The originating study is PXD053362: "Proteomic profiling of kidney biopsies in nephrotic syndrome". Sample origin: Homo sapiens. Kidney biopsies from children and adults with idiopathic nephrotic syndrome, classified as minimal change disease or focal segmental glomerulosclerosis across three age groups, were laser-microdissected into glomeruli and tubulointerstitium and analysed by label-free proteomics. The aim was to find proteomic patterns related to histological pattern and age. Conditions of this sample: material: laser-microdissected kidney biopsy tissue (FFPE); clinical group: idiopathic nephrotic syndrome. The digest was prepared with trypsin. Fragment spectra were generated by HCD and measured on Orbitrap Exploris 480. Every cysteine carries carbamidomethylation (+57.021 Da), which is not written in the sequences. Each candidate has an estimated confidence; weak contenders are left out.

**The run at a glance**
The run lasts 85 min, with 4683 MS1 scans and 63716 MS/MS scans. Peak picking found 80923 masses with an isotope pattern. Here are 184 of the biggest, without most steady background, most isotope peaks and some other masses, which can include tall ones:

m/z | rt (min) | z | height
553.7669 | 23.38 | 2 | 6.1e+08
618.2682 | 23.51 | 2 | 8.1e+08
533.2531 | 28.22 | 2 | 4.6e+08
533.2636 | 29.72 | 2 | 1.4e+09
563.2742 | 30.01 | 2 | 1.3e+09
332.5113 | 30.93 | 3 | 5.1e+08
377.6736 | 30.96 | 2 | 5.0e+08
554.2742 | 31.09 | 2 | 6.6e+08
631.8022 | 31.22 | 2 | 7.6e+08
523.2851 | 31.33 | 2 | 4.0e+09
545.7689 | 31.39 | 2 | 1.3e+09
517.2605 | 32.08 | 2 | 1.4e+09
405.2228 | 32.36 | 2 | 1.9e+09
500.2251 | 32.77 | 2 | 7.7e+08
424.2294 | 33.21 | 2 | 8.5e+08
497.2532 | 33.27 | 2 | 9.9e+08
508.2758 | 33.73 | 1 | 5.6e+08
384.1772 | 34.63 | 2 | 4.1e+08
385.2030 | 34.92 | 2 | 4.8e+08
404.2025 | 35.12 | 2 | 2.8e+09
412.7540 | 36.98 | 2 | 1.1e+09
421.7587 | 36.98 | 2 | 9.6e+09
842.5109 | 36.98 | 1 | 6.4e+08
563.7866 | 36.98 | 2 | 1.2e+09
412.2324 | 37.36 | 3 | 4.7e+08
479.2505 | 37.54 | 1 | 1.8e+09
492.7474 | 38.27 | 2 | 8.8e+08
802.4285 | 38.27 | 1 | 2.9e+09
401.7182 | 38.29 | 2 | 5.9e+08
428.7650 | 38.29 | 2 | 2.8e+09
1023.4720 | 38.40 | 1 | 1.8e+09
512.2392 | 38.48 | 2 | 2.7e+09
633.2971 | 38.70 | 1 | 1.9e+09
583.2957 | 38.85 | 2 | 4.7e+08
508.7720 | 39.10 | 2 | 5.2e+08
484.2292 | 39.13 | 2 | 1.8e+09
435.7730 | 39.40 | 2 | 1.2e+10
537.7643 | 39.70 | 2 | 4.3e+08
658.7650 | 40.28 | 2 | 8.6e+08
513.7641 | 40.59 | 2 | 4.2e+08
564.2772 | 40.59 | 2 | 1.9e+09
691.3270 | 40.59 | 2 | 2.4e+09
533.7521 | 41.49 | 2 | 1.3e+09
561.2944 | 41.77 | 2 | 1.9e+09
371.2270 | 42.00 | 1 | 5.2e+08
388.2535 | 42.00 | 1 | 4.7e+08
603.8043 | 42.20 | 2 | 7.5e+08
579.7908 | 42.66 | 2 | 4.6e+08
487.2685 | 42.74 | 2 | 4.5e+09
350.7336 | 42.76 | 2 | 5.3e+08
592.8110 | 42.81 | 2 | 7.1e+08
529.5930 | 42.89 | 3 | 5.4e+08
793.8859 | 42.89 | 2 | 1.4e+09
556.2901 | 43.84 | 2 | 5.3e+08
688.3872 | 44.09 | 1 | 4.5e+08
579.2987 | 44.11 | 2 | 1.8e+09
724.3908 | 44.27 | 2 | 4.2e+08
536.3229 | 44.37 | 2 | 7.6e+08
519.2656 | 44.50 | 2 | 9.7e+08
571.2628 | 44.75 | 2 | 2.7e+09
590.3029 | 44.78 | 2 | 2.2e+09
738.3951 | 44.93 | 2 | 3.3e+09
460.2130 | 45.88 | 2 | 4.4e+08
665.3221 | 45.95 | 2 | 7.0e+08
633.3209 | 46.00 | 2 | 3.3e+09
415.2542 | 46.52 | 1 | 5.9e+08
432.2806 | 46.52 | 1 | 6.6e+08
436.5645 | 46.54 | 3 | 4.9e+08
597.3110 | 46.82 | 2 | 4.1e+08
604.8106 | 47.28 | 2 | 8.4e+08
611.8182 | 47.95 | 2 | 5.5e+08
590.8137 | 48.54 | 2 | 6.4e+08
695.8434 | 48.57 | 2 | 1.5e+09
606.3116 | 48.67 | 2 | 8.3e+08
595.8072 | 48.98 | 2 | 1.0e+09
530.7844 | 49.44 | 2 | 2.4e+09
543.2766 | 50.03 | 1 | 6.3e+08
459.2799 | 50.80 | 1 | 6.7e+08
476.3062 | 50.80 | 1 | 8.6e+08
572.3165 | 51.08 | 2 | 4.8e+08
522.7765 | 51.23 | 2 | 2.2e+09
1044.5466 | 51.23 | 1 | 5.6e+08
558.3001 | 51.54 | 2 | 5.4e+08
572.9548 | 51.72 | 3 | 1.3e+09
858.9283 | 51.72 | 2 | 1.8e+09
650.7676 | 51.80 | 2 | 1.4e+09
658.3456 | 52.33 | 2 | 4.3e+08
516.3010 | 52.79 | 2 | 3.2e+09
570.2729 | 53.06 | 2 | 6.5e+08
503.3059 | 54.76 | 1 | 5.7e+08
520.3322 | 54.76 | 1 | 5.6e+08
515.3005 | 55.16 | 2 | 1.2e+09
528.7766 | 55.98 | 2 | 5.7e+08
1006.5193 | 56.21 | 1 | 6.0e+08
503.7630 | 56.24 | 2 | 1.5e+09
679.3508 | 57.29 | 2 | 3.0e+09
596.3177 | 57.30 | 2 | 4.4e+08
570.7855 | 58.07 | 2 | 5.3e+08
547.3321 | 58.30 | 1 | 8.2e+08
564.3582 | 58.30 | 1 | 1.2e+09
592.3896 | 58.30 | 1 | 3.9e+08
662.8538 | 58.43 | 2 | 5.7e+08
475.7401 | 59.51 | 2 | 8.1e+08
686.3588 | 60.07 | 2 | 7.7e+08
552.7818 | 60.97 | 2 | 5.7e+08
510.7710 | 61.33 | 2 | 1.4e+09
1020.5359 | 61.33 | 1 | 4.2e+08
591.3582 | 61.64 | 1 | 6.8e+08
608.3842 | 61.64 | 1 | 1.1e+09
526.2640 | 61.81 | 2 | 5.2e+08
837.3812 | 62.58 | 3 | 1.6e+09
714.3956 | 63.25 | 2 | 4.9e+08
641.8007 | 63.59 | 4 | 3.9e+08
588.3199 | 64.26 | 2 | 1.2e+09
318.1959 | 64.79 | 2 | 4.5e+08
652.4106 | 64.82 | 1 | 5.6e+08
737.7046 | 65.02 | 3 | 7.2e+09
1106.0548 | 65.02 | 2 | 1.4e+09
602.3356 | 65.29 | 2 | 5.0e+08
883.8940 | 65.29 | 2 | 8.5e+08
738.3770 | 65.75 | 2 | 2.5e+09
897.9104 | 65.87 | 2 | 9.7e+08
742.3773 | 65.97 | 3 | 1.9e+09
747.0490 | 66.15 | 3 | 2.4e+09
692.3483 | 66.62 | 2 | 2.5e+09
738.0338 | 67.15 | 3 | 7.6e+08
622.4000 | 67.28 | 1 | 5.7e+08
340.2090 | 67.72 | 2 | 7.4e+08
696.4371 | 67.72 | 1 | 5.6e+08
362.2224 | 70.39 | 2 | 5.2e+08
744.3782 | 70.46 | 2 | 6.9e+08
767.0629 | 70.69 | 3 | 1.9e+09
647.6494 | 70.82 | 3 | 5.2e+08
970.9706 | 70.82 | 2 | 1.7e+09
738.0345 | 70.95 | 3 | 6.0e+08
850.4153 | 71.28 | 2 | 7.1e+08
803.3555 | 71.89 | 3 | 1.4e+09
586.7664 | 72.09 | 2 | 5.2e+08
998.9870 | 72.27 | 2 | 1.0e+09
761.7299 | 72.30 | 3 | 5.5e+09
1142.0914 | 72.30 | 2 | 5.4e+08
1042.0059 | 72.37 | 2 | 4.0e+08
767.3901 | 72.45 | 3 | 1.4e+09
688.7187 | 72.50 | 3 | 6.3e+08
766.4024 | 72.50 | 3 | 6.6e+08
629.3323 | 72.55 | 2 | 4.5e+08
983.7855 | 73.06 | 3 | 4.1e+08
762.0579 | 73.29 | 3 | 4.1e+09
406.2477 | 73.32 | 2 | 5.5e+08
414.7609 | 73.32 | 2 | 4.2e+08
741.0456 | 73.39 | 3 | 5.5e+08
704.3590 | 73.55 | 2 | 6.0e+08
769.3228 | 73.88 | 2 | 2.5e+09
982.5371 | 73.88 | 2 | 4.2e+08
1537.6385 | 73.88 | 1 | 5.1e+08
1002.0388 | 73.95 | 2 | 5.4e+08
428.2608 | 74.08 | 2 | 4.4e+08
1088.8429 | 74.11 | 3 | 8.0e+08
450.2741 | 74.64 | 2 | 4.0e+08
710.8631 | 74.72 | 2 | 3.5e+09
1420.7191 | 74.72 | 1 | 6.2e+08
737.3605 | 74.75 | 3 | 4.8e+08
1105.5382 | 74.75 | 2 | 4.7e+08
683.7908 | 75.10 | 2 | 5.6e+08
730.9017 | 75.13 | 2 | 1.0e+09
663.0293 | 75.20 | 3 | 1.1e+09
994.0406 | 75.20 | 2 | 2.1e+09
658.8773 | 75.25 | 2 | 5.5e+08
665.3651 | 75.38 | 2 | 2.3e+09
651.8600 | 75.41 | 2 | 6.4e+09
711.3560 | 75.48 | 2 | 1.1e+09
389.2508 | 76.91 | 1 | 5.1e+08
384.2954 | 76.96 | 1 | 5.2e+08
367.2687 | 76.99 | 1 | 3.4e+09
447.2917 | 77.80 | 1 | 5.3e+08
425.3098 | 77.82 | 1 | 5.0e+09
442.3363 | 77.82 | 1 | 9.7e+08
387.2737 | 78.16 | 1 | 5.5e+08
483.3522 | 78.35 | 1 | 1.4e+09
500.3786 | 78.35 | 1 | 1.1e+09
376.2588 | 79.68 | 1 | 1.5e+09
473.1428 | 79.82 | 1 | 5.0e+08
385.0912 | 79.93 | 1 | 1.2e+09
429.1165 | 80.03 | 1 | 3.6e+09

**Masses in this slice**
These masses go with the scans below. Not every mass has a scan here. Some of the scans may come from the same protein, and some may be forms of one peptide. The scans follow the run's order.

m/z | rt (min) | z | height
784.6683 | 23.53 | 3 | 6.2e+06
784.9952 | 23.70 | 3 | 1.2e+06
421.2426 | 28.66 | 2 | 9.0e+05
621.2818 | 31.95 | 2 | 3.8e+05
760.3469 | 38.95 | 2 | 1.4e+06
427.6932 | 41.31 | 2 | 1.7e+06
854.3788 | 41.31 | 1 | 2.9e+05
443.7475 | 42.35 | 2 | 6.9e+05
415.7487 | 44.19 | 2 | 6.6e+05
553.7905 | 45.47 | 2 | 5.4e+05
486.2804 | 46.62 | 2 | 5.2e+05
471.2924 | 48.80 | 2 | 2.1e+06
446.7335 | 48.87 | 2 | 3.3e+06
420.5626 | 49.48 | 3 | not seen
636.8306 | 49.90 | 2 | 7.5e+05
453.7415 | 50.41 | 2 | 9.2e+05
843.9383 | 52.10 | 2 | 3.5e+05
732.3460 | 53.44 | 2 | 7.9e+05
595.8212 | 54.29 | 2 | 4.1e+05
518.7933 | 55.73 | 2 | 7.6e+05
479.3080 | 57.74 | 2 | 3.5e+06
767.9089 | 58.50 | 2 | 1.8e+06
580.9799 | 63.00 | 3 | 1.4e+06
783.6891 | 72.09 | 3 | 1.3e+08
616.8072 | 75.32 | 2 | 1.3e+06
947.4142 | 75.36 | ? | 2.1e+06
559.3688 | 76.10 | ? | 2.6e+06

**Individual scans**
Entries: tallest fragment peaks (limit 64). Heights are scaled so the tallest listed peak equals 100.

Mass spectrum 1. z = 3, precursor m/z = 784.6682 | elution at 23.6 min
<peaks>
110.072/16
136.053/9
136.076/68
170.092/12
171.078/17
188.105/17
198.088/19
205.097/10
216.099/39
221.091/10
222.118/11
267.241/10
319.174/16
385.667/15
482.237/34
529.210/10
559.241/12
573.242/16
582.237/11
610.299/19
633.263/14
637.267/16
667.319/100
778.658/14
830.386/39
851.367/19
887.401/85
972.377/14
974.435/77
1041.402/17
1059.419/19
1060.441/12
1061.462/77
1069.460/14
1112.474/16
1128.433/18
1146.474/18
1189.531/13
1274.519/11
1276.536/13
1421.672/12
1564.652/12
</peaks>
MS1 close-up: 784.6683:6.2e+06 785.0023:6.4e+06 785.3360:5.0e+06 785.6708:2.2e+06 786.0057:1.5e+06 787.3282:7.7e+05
First choice: QSSYGQHGSGSSQSSGYGQYGSR (confidence 99%)
Peak identities:
110.072: immonium H
136.076: immonium Y
188.105: a2
198.088: b2-H2O
216.099: b2
221.091: internal YG
319.174: y3
385.667: b7-H2O^2+
482.237: y4
573.242: b12-H2O^2+
582.237: b12^2+
610.299: y5
633.263: b6-H2O
637.267: b13-H2O^2+
667.319: y6
778.658: precursor-H2O^3+
830.386: y7
851.367: y17^2+
887.401: y8
972.377: b10-NH3
974.435: y9
1059.419: b11-NH3
1060.441: y21-NH3^2+
1061.462: y10
1112.474: y22^2+
1189.531: y11
1274.519: b13-NH3
1564.652: y16

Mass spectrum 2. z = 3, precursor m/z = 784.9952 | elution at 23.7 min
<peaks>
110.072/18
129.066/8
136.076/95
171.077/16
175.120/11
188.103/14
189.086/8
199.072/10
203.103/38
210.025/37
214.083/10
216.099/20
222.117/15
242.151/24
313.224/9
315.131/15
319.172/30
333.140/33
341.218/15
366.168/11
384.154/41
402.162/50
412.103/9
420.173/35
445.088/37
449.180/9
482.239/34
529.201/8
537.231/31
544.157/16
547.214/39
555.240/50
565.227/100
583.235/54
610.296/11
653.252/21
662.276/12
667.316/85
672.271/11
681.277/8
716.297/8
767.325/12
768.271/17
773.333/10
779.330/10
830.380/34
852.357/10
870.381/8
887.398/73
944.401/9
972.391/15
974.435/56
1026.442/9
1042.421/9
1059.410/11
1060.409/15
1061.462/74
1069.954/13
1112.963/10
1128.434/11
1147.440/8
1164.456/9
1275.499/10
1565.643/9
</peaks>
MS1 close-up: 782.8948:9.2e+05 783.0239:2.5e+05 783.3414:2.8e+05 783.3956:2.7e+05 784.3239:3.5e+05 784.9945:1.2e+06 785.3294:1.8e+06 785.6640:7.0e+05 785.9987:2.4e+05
Compared with scan 1, the neutral mass is about 0.98 Da heavier. Recurring here: scan 1's y3, y4, y5, y6, y7, y8, y9 and y10. Shifted by that mass, divided by the ion's charge: scan 1's y22^2+ to 1112.963.
First choice: QSSYGQ[Deamidated]HGSGSSQSSGYGQYGSR (confidence 75%); QSSYGQHGSGSSQ[Deamidated]SSGYGQYGSR (confidence 10%); anything else (confidence 15%)
The site of the modification is ambiguous.
Peak identities for the first candidate:
110.072: immonium H
136.076: immonium Y
175.120: y1
188.103: a2
199.072: b2-NH3
216.099: b2
319.172: y3
482.239: y4
610.296: y5
667.316: y6
681.277: b14-H2O^2+
779.330: precursor-NH3^3+
830.380: y7
870.381: y8-NH3
887.398: y8
944.401: y19^2+
972.391: b10-H2O
974.435: y9
1059.410: b11-H2O
1060.409: b11-NH3
1061.462: y10
1112.963: y22^2+
1147.440: b12-NH3
1164.456: b12
1275.499: b13-NH3

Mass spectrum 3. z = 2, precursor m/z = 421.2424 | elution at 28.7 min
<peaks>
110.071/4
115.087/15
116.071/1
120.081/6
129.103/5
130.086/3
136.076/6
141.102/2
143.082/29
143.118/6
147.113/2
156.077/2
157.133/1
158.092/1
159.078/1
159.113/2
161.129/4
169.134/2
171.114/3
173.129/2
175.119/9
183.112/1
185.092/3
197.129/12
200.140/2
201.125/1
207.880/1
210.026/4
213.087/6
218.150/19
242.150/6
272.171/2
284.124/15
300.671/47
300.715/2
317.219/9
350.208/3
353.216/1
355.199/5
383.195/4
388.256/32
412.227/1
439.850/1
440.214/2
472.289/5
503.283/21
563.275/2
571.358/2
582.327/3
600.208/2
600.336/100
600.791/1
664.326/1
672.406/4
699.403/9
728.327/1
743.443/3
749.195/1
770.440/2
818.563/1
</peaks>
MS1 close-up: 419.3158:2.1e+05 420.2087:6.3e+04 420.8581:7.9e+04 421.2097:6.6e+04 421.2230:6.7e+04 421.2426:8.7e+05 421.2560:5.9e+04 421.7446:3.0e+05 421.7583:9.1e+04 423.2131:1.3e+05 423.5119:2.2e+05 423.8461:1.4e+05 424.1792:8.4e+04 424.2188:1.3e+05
First choice: none found

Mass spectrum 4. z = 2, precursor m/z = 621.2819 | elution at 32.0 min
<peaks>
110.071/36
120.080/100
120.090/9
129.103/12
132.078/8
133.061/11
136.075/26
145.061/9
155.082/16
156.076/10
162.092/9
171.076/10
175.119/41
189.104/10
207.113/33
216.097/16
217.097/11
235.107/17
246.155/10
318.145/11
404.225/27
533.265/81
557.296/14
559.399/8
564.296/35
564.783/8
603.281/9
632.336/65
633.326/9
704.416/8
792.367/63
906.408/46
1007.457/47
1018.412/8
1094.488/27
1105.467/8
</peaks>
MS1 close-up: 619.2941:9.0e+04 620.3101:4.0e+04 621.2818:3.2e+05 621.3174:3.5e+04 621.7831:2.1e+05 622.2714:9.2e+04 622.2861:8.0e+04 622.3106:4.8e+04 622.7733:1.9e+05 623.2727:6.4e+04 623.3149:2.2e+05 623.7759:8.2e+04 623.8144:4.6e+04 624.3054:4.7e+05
First choice: FSTNCVEGTAR (confidence 99%)
Peak identities:
120.080: immonium F
175.119: y1
207.113: a2
216.097: internal TN
217.097: b2-H2O
235.107: b2
246.155: y2
318.145: b3-H2O
404.225: y4
533.265: y5
632.336: y6
792.367: y7
906.408: y8
1007.457: y9
1094.488: y10

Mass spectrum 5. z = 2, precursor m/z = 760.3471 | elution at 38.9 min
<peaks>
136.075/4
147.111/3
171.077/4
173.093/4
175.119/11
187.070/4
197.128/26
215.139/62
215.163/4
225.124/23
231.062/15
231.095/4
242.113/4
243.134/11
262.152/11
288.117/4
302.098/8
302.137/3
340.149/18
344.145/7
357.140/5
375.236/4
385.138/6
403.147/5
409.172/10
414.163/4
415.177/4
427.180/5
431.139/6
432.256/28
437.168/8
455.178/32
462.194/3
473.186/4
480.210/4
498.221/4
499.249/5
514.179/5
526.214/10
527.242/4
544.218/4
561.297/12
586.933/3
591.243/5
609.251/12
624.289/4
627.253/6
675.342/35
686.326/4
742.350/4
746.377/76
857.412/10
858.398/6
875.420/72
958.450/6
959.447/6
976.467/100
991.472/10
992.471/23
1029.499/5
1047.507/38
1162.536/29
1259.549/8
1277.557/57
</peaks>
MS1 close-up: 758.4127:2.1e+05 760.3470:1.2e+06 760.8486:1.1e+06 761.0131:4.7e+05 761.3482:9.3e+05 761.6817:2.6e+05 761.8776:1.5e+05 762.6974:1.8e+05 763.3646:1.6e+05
First choice: ELDDATEANEGLSR (confidence 99%)
Peak identities:
173.093: internal AT
175.119: y1
187.070: internal DA
215.139: a2
225.124: b2-H2O
231.062: internal DD
231.095: internal TE
243.134: b2
262.152: y2
288.117: internal DAT
302.098: internal DDA
340.149: b3-H2O
344.145: internal LDD
375.236: y3
403.147: internal DDAT
432.256: y4
455.178: b4-H2O
473.186: b4
526.214: b5-H2O
544.218: b5
561.297: y5
627.253: b6-H2O
675.342: y6
746.377: y7
857.412: y8-H2O
858.398: y8-NH3
875.420: y8
958.450: y9-H2O
959.447: y9-NH3
976.467: y9
1029.499: y10-H2O
1047.507: y10
1162.536: y11
1259.549: y12-H2O
1277.557: y12

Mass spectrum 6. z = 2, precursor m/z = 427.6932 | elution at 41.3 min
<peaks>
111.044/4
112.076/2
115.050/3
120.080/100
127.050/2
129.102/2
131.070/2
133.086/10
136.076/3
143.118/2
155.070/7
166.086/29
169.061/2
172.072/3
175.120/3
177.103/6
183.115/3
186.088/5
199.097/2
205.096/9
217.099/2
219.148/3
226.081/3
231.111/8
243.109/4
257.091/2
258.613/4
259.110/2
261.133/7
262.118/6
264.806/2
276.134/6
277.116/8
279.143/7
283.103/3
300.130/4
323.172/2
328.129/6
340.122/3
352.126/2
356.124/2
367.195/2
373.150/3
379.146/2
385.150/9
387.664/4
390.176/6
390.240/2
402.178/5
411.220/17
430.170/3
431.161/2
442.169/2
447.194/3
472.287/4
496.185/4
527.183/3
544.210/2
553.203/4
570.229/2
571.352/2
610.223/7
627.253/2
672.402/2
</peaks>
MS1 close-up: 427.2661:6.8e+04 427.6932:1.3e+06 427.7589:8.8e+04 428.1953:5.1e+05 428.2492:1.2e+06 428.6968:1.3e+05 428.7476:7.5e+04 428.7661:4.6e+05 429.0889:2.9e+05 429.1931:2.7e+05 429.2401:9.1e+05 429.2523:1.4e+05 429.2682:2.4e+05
First choice: FGGQGNQF (confidence 95%)
Peak identities:
115.050: internal GG
120.080: immonium F
166.086: y1
172.072: internal GN
177.103: a2
186.088: internal GQ
205.096: b2
243.109: internal NQ
262.118: b3
276.134: y2-H2O
277.116: y2-NH3
300.130: internal QGN
373.150: b4-NH3
390.176: b4
430.170: b5-NH3
447.194: b5
544.210: b6-NH3

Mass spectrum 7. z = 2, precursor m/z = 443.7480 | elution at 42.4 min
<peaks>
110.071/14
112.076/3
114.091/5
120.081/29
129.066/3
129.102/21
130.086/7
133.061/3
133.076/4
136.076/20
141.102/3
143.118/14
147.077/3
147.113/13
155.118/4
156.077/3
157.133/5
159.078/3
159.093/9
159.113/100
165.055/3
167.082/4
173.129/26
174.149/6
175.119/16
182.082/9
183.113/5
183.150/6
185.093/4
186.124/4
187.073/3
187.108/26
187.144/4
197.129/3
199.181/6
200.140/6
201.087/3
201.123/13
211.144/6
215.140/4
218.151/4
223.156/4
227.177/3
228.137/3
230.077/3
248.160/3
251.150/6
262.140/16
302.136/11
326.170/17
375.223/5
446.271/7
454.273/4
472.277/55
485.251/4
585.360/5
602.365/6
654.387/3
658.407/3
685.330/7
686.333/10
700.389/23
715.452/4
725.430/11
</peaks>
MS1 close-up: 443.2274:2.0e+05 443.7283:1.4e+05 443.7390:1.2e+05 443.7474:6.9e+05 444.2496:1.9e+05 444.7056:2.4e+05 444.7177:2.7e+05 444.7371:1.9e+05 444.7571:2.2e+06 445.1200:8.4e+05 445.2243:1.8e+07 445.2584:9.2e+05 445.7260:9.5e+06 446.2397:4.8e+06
First choice: SVDIPLDK (confidence 99%)
Peak identities:
129.102: y1-H2O
130.086: y1-NH3
147.113: y1
159.113: a2
183.150: internal IP-CO
187.108: b2
211.144: internal IP
262.140: y2
302.136: b3
326.170: internal DIP
375.223: y3
472.277: y4
585.360: y5
700.389: y6

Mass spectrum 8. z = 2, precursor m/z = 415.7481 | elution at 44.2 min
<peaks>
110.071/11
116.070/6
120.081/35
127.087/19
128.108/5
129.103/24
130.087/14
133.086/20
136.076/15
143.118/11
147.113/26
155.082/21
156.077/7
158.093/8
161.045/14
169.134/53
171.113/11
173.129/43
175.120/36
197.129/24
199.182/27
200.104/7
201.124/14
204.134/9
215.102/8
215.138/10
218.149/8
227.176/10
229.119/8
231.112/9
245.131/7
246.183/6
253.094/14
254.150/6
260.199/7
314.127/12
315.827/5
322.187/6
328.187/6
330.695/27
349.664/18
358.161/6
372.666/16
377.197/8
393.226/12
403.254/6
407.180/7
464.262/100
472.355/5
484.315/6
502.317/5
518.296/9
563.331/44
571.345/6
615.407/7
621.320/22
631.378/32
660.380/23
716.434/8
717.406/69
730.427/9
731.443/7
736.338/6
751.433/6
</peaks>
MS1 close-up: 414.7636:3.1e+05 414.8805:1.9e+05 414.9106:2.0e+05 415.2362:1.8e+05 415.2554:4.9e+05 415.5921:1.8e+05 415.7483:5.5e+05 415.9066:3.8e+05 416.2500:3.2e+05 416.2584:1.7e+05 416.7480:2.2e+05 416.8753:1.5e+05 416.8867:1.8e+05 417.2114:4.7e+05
First choice: IGPVAAFR (confidence 99%)
Peak identities:
120.081: immonium F
143.118: a2
158.093: y1-NH3
171.113: b2
175.120: y1
254.150: internal GPV
322.187: y2
330.695: y6^2+
393.226: y3
464.262: y4
563.331: y5
660.380: y6
717.406: y7

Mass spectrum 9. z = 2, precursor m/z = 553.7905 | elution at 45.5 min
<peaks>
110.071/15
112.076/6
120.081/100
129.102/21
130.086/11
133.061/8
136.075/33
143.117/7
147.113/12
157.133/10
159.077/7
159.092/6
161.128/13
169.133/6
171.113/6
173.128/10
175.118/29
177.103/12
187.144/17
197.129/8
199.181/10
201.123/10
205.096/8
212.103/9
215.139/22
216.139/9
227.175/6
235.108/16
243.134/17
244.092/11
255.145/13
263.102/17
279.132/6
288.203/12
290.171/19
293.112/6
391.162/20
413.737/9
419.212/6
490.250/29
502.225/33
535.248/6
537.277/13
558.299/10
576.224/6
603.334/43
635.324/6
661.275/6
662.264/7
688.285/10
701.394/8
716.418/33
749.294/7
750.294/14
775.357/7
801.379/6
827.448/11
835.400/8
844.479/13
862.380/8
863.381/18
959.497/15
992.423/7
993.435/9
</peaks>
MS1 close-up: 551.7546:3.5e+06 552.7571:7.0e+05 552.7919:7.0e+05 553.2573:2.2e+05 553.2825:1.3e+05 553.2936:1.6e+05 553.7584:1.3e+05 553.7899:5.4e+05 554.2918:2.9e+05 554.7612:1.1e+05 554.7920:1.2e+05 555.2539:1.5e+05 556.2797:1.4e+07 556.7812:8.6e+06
First choice: FDQLLAEE[Methyl]K (confidence 85%); anything else (confidence 15%)
Peak identities:
120.081: immonium F
129.102: y1-H2O
130.086: y1-NH3
147.113: y1
235.108: a2
263.102: b2
290.171: y2
391.162: b3
413.737: y7-H2O^2+
419.212: y3
490.250: y4
603.334: y5
716.418: y6
827.448: y7-NH3
844.479: y7
959.497: y8

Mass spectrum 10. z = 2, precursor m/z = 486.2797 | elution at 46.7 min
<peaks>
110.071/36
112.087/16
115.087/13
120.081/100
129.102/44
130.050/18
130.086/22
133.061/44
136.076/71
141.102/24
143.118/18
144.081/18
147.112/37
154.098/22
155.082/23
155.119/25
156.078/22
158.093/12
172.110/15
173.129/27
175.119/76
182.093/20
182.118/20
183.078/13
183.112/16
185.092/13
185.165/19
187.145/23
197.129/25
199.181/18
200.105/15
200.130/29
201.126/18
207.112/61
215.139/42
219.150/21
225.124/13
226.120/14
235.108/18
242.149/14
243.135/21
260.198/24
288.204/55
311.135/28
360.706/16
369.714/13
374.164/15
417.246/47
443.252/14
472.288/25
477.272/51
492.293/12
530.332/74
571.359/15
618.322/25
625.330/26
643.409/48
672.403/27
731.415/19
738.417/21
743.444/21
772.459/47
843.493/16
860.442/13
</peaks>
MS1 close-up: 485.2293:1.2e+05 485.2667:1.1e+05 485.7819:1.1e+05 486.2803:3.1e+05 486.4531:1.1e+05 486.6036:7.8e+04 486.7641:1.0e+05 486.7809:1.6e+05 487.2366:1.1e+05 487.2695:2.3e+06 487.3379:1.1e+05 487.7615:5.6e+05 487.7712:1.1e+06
First choice: QAEIIELR (confidence 99%)
Peak identities:
112.087: immonium R-NH3
158.093: y1-NH3
172.110: a2
175.119: y1
182.093: b2-H2O
183.078: b2-NH3
200.105: b2
288.204: y2
311.135: b3-H2O
417.246: y3
477.272: precursor-H2O^2+
530.332: y4
643.409: y5
772.459: y6
843.493: y7

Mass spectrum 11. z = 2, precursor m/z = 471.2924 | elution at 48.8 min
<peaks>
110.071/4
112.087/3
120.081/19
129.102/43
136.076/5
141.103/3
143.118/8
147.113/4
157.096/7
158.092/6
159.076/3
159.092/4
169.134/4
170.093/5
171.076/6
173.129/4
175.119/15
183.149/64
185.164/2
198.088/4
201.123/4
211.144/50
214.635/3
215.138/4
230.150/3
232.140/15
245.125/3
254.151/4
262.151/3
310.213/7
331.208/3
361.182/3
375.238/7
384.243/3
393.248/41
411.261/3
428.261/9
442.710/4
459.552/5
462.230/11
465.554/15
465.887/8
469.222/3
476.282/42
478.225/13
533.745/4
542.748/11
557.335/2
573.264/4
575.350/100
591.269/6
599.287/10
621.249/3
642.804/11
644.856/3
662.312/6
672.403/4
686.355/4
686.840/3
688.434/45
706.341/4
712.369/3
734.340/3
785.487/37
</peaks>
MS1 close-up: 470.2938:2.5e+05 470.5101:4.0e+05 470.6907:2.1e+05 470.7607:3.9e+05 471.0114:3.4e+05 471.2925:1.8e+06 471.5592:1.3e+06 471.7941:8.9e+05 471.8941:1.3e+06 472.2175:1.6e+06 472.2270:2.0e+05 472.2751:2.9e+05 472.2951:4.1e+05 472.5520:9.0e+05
First choice: GVPLVTISR (confidence 99%)
Peak identities:
112.087: immonium R-NH3
129.102: a2
157.096: b2
158.092: y1-NH3
173.129: internal VT-CO
175.119: y1
183.149: internal PL-CO
201.123: internal VT
211.144: internal PL
215.138: internal TI
245.125: y2-NH3
254.151: b3
262.151: y2
310.213: internal VPL
375.238: y3
384.243: y7-H2O^2+
393.248: y7^2+
411.261: internal PLVT
476.282: y4
557.335: y5-H2O
575.350: y5
688.434: y6
785.487: y7

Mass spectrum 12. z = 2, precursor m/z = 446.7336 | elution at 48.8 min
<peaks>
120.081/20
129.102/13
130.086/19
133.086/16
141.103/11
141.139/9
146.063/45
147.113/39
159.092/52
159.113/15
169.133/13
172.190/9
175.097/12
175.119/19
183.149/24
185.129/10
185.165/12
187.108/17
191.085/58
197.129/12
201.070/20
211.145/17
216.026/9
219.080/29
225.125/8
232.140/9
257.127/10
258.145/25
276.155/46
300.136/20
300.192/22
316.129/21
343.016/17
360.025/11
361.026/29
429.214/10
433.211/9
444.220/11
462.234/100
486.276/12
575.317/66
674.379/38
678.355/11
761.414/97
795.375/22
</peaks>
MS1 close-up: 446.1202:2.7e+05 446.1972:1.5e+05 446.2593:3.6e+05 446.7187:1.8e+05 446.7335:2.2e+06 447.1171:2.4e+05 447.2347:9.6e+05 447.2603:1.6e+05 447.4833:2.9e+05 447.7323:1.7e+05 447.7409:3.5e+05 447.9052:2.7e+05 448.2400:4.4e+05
First choice: MSVIWEK (confidence 99%)
Peak identities:
129.102: y1-H2O
130.086: y1-NH3
147.113: y1
159.092: immonium W
159.113: internal SV-CO
187.108: internal SV
191.085: a2
201.070: b2-H2O
219.080: b2
258.145: y2-H2O
276.155: y2
300.136: b3-H2O
300.192: internal SVI
316.129: internal WE
429.214: internal IWE
444.220: y3-H2O
462.234: y3
575.317: y4
674.379: y5
761.414: y6

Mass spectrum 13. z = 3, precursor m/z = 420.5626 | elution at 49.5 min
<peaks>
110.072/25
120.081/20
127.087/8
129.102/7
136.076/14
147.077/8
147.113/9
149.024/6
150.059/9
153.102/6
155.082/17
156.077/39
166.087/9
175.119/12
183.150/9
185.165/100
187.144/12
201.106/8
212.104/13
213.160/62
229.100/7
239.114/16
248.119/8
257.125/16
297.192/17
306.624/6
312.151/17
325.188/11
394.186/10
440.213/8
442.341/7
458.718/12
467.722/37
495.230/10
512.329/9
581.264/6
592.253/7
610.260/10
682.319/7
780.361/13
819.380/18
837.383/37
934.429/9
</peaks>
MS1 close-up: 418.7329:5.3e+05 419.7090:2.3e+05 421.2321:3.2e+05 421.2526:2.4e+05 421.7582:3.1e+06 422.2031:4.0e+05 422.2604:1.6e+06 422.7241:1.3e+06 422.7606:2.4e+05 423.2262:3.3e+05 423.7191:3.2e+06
First choice: LVLPGGIDTHTH (confidence 99%)
Peak identities:
110.072: immonium H
127.087: internal PG-CO
155.082: internal PG
156.077: y1
185.165: a2
212.104: internal PGG
213.160: b2
239.114: y2-H2O
248.119: y4^2+
257.125: y2
312.151: y9^3+
325.188: internal LPGG
394.186: y3
440.213: internal PGGID
458.718: y9-H2O^2+
467.722: y9^2+
495.230: y4
592.253: y5-H2O
610.260: y5
780.361: y7
819.380: y8-H2O
837.383: y8
934.429: y9

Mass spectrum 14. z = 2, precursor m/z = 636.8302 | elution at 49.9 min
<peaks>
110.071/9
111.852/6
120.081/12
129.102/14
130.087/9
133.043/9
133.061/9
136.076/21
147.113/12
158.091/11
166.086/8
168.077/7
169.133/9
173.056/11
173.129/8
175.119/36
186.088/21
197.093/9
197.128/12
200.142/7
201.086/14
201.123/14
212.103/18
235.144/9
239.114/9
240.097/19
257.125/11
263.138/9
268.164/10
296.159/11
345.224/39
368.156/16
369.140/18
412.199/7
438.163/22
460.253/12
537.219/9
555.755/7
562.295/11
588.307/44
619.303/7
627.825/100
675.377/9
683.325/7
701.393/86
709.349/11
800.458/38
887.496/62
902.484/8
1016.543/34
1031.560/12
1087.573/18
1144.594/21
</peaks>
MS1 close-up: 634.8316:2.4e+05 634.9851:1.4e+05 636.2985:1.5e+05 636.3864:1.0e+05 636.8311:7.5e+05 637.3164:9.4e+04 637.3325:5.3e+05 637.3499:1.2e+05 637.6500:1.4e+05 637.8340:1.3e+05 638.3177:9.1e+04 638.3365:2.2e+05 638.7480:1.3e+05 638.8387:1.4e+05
First choice: QGAESVLQN[Deamidated]GLR (confidence 99%)
Peak identities:
158.091: a2
168.077: b2-H2O
173.056: internal N[Deamidated]G
175.119: y1
186.088: b2
201.086: internal AE
239.114: b3-H2O
240.097: b3-NH3
257.125: b3
345.224: y3
368.156: b4-H2O
369.140: b4-NH3
460.253: y4
588.307: y5
627.825: precursor-H2O^2+
701.393: y6
800.458: y7
887.496: y8
1016.543: y9
1087.573: y10
1144.594: y11

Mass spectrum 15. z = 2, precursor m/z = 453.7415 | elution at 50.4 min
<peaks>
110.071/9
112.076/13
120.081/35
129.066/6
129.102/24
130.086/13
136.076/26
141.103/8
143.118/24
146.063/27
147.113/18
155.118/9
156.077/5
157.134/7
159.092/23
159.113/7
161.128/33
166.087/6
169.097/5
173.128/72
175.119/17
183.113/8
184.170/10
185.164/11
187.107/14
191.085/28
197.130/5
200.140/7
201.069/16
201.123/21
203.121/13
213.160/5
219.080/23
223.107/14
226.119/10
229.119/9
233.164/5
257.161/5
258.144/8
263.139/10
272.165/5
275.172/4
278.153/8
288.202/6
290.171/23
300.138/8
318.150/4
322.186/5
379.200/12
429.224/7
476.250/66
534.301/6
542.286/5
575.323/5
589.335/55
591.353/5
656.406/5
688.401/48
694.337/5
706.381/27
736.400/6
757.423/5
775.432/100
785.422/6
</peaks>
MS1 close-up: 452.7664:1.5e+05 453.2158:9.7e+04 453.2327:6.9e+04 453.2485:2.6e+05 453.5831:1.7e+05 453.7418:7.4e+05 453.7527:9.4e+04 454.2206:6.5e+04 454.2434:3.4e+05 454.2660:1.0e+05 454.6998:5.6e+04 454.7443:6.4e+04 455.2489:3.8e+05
Compared with scan 12, this peptide measures about 14.02 Da heavier. Recurring here: that scan's b2 and y1. Moved by the same mass: scan 12's y2 to 290.171, y3 to 476.250, y4 to 589.335, y5 to 688.401, y6 to 775.432.
First choice: MSVIWE[Methyl]K (confidence 90%)
Peak identities:
129.102: y1-H2O
130.086: y1-NH3
147.113: y1
159.092: immonium W
159.113: internal SV-CO
169.097: internal SV-H2O
185.164: internal VI-CO
187.107: internal SV
191.085: a2
201.069: b2-H2O
213.160: internal VI
219.080: b2
290.171: y2
300.138: b3-H2O
318.150: b3
476.250: y3
589.335: y4
688.401: y5
757.423: y6-H2O
775.432: y6

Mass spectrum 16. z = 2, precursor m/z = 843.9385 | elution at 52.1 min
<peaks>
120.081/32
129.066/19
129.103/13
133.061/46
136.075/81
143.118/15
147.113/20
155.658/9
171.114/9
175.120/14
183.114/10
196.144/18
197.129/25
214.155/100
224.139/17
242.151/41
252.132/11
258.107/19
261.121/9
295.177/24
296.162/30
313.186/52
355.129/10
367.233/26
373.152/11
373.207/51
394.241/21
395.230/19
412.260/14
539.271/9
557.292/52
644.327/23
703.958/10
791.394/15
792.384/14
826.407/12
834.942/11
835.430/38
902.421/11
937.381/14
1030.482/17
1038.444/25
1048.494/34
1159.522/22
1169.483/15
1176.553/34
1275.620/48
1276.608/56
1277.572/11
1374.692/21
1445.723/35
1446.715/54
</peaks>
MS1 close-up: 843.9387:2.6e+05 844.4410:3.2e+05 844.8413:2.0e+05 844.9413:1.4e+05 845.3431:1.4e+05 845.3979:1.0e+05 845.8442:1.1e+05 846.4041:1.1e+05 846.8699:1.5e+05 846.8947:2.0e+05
First choice: QIAVVQEQFSPSPEK (confidence 99%)
Peak identities:
120.081: immonium F
129.103: y1-H2O
143.118: internal AV-CO
147.113: y1
171.114: internal AV
214.155: a2
224.139: b2-H2O
242.151: b2
258.107: internal QE
295.177: b3-H2O
296.162: b3-NH3
313.186: b3
373.207: y3
394.241: b4-H2O
395.230: b4-NH3
412.260: b4
557.292: y5
644.327: y6
791.394: y7
834.942: precursor-H2O^2+
835.430: precursor-NH3^2+
902.421: y8-NH3
1030.482: y9-H2O
1048.494: y9
1159.522: y10-NH3
1176.553: y10
1275.620: y11
1374.692: y12
1445.723: y13
1446.715: y13 iso1

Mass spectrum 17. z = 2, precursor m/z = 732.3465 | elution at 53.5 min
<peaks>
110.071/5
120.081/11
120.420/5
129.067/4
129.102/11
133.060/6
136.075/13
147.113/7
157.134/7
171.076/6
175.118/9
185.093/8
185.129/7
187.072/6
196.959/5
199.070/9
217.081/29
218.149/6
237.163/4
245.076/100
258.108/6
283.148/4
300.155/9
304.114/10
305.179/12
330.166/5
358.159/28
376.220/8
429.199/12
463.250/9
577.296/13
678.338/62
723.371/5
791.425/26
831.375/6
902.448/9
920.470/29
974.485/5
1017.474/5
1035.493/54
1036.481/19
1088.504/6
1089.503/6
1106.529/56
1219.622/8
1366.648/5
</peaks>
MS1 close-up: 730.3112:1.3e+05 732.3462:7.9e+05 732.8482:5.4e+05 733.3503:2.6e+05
First choice: unidentified

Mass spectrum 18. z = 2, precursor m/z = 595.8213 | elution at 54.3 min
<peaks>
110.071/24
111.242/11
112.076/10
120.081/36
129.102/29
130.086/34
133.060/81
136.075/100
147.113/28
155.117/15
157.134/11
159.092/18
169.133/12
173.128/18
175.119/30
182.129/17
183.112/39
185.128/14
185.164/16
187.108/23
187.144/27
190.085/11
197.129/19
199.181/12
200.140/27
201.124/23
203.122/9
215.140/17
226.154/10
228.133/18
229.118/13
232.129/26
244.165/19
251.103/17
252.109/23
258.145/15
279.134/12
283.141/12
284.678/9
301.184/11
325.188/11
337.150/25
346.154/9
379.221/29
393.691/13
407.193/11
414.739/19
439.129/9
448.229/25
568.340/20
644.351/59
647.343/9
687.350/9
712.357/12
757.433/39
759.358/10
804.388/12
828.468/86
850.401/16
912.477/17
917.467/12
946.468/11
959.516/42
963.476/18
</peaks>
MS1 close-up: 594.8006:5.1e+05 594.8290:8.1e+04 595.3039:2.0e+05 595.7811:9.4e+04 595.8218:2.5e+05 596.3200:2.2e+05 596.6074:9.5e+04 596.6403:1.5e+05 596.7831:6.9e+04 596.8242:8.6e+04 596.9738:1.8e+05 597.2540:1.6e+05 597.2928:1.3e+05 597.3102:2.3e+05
First choice: NHPVPVIAMVN (confidence 99%)
Peak identities:
110.071: immonium H
133.060: y1
232.129: y2
252.109: b2
379.221: b7^2+
414.739: b8^2+
448.229: b4
644.351: b6
757.433: b7
828.468: b8
959.516: b9

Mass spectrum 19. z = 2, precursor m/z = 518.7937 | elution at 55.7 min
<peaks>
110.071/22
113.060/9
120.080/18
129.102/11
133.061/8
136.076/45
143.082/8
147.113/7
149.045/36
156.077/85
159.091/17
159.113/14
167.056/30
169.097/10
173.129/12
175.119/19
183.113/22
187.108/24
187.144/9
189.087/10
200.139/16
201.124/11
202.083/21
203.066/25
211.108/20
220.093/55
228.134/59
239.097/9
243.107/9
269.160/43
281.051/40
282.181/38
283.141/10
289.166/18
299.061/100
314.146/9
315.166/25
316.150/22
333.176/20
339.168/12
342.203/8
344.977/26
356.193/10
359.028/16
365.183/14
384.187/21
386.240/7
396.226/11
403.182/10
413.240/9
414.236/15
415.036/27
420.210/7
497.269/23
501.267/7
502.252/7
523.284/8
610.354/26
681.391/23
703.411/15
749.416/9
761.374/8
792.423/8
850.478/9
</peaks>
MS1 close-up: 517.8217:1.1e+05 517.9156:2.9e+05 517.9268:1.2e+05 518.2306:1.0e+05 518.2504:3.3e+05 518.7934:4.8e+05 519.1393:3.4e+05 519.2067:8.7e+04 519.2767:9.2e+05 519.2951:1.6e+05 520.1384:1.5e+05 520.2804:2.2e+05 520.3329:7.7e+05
First choice: LNQALLDLH (confidence 99%)
Peak identities:
110.071: immonium H
156.077: y1
200.139: a2
211.108: b2-NH3
228.134: b2
269.160: y2
314.146: internal NQA
339.168: b3-NH3
342.203: internal LLD
356.193: b3
384.187: y3
396.226: y7-H2O^2+
413.240: internal ALLD
497.269: y4
523.284: b5-NH3
610.354: y5
681.391: y6
792.423: y7-NH3

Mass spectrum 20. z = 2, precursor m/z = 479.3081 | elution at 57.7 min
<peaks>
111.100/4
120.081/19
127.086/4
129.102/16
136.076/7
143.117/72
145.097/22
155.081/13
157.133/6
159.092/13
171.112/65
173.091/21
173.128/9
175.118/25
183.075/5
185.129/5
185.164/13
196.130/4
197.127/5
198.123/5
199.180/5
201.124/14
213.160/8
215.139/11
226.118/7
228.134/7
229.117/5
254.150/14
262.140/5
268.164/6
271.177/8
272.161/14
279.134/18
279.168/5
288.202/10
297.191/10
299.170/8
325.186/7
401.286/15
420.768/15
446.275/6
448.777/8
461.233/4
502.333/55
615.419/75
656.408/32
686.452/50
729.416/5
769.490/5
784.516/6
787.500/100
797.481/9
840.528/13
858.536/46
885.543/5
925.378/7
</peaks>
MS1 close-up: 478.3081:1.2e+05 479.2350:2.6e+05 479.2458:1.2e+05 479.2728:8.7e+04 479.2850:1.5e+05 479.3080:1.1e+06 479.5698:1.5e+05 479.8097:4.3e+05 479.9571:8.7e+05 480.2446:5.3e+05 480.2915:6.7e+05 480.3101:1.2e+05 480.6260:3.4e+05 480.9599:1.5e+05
First choice: VATALTLLR (confidence 99%)
Peak identities:
143.117: a2
145.097: internal AT-CO
155.081: internal AT-H2O
157.133: internal AL-CO
171.112: b2
173.091: internal AT
175.118: y1
185.129: internal AL
197.127: internal LT-H2O
215.139: internal LT
254.150: b3-H2O
271.177: y2-NH3
272.161: b3
288.202: y2
325.186: b4-H2O
401.286: y3
420.768: y8-H2O^2+
502.333: y4
615.419: y5
686.452: y6
769.490: y7-H2O
787.500: y7
840.528: y8-H2O
858.536: y8

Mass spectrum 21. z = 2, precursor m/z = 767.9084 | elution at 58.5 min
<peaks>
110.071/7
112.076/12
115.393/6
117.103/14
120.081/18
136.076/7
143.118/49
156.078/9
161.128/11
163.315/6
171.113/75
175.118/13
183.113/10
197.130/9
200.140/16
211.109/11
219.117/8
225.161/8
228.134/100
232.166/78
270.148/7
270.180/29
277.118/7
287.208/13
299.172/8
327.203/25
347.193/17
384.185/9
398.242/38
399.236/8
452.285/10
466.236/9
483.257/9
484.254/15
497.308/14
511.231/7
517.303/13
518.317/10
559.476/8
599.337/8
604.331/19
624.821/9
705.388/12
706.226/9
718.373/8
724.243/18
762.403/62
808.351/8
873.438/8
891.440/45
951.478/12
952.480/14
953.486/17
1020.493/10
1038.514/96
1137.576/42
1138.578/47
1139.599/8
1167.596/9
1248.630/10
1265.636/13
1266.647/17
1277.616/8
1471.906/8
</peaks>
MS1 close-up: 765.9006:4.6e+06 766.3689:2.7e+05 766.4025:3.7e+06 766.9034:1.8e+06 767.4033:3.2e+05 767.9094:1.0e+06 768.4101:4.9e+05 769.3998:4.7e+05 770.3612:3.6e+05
First choice: unidentified

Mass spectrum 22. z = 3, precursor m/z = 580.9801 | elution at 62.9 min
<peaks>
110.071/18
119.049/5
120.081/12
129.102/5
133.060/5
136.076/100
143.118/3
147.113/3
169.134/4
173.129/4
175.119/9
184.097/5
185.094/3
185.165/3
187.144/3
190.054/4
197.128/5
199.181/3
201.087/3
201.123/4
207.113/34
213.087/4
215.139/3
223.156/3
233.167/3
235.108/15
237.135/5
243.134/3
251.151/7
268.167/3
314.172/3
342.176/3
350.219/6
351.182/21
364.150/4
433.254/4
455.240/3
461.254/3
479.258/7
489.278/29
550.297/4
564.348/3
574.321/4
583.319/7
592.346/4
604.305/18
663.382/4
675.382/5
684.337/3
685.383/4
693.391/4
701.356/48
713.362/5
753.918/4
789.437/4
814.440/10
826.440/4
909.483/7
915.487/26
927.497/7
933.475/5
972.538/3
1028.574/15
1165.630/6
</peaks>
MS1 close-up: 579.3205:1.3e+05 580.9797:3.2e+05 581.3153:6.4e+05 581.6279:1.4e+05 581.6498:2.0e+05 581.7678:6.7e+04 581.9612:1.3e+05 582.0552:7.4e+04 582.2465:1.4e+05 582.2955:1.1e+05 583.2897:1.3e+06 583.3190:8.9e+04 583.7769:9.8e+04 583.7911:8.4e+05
First choice: YAEIVHLTLPDGTK[Formyl]R (confidence 90%)
Peak identities:
110.071: immonium H
136.076: immonium Y
175.119: y1
185.094: internal PD-CO
187.144: internal LT-CO
197.128: internal LT-H2O
201.087: internal AE
207.113: a2
213.087: internal PD
215.139: internal LT
223.156: internal HL-CO
235.108: b2
237.135: internal VH
243.134: internal EI
251.151: internal HL
314.172: internal AEI
342.176: y6-H2O^2+
350.219: internal IVH
351.182: y6^2+
364.150: b3
455.240: b8-H2O^2+
479.258: internal EIVH
489.278: y4
583.319: y10^2+
604.305: y5
701.356: y6
713.362: b6
753.918: y13^2+
789.437: y14^2+
814.440: y7
826.440: b7
909.483: b8-H2O
915.487: y8
927.497: b8
1028.574: y9
1165.630: y10

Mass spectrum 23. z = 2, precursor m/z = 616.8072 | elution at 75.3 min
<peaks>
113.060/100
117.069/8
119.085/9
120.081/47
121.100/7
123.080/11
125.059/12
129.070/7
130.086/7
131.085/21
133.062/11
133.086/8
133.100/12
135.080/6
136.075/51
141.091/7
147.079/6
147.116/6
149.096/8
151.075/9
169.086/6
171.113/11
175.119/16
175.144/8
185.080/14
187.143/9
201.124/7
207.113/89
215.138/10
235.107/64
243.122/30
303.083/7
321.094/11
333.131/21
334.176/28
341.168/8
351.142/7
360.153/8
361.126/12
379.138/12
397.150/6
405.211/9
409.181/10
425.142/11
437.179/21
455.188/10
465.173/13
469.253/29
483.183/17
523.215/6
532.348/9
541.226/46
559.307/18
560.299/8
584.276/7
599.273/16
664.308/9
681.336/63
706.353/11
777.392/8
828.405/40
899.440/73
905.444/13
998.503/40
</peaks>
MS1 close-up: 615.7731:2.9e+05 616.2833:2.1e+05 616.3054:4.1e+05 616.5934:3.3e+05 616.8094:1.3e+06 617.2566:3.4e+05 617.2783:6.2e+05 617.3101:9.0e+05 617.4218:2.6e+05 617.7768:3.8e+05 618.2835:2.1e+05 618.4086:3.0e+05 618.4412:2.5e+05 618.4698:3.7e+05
First choice: AYVAFPDFFR (confidence 99%)
Peak identities:
120.081: immonium F
136.075: immonium Y
171.113: internal VA
175.119: y1
207.113: a2
235.107: b2
334.176: b3
341.168: y5^2+
360.153: internal FPD
405.211: b4
469.253: y3
584.276: y4
664.308: y5-NH3
681.336: y5
828.405: y6
899.440: y7
998.503: y8

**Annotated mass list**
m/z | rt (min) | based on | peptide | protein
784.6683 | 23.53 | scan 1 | QSSYGQHGSGSSQSSGYGQYGSR | FLG2, a contaminant
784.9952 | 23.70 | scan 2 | QSSYGQ[Deamidated]HGSGSSQSSGYGQYGSR (uncertain) | FLG2, a contaminant, if the peptide is right
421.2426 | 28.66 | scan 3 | unknown | -
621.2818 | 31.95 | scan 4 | FSTNCVEGTAR | ATP1A1 (or a close relative)
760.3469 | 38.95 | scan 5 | ELDDATEANEGLSR | MYH10
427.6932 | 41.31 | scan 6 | FGGQGNQF | FLG2, a contaminant
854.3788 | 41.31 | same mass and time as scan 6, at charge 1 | FGGQGNQF | FLG2, a contaminant
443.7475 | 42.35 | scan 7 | SVDIPLDK | RPL27
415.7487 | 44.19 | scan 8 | IGPVAAFR | ACSS3
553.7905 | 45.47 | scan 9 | FDQLLAEE[Methyl]K | MYH9 (or a close relative)
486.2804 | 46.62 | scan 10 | QAEIIELR | KRT31 (or a close relative), a contaminant
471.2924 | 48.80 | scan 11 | GVPLVTISR | DPYS (or a close relative)
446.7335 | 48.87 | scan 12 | MSVIWEK | DPYS
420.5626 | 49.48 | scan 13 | LVLPGGIDTHTH | DPYS
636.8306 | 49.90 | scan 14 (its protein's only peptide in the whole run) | QGAESVLQN[Deamidated]GLR | SLC5A12 (rests on one peptide)
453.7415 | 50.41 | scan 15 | MSVIWE[Methyl]K | DPYS
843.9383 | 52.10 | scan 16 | QIAVVQEQFSPSPEK | CLYBL
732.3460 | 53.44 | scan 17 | unknown | -
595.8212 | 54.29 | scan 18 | NHPVPVIAMVN | ECHDC3
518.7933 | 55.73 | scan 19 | LNQALLDLH | FTL
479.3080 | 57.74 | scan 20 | VATALTLLR | CYP4A11
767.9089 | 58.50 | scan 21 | unknown | -
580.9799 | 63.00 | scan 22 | YAEIVHLTLPDGTK[Formyl]R | ATP6V1B2
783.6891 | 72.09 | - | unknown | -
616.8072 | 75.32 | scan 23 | AYVAFPDFFR | MGAM (or a close relative)
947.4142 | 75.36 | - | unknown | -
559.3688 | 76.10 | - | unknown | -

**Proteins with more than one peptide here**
- Scans 1 and 6: 2 peptides of Filaggrin-2 (FLG2, Q5D862), a common contaminant. These scans cover residues 303-310 and 540-562 of its 2391 residues. Scan 2 may belong here too.
- Scans 11, 12, 13 and 15: 3 peptides of Dihydropyrimidinase (DPYS, Q14117). These scans cover residues 58-69, 356-362 and 435-443 of its 519 residues. 1 of the peptides could also come from a close relative.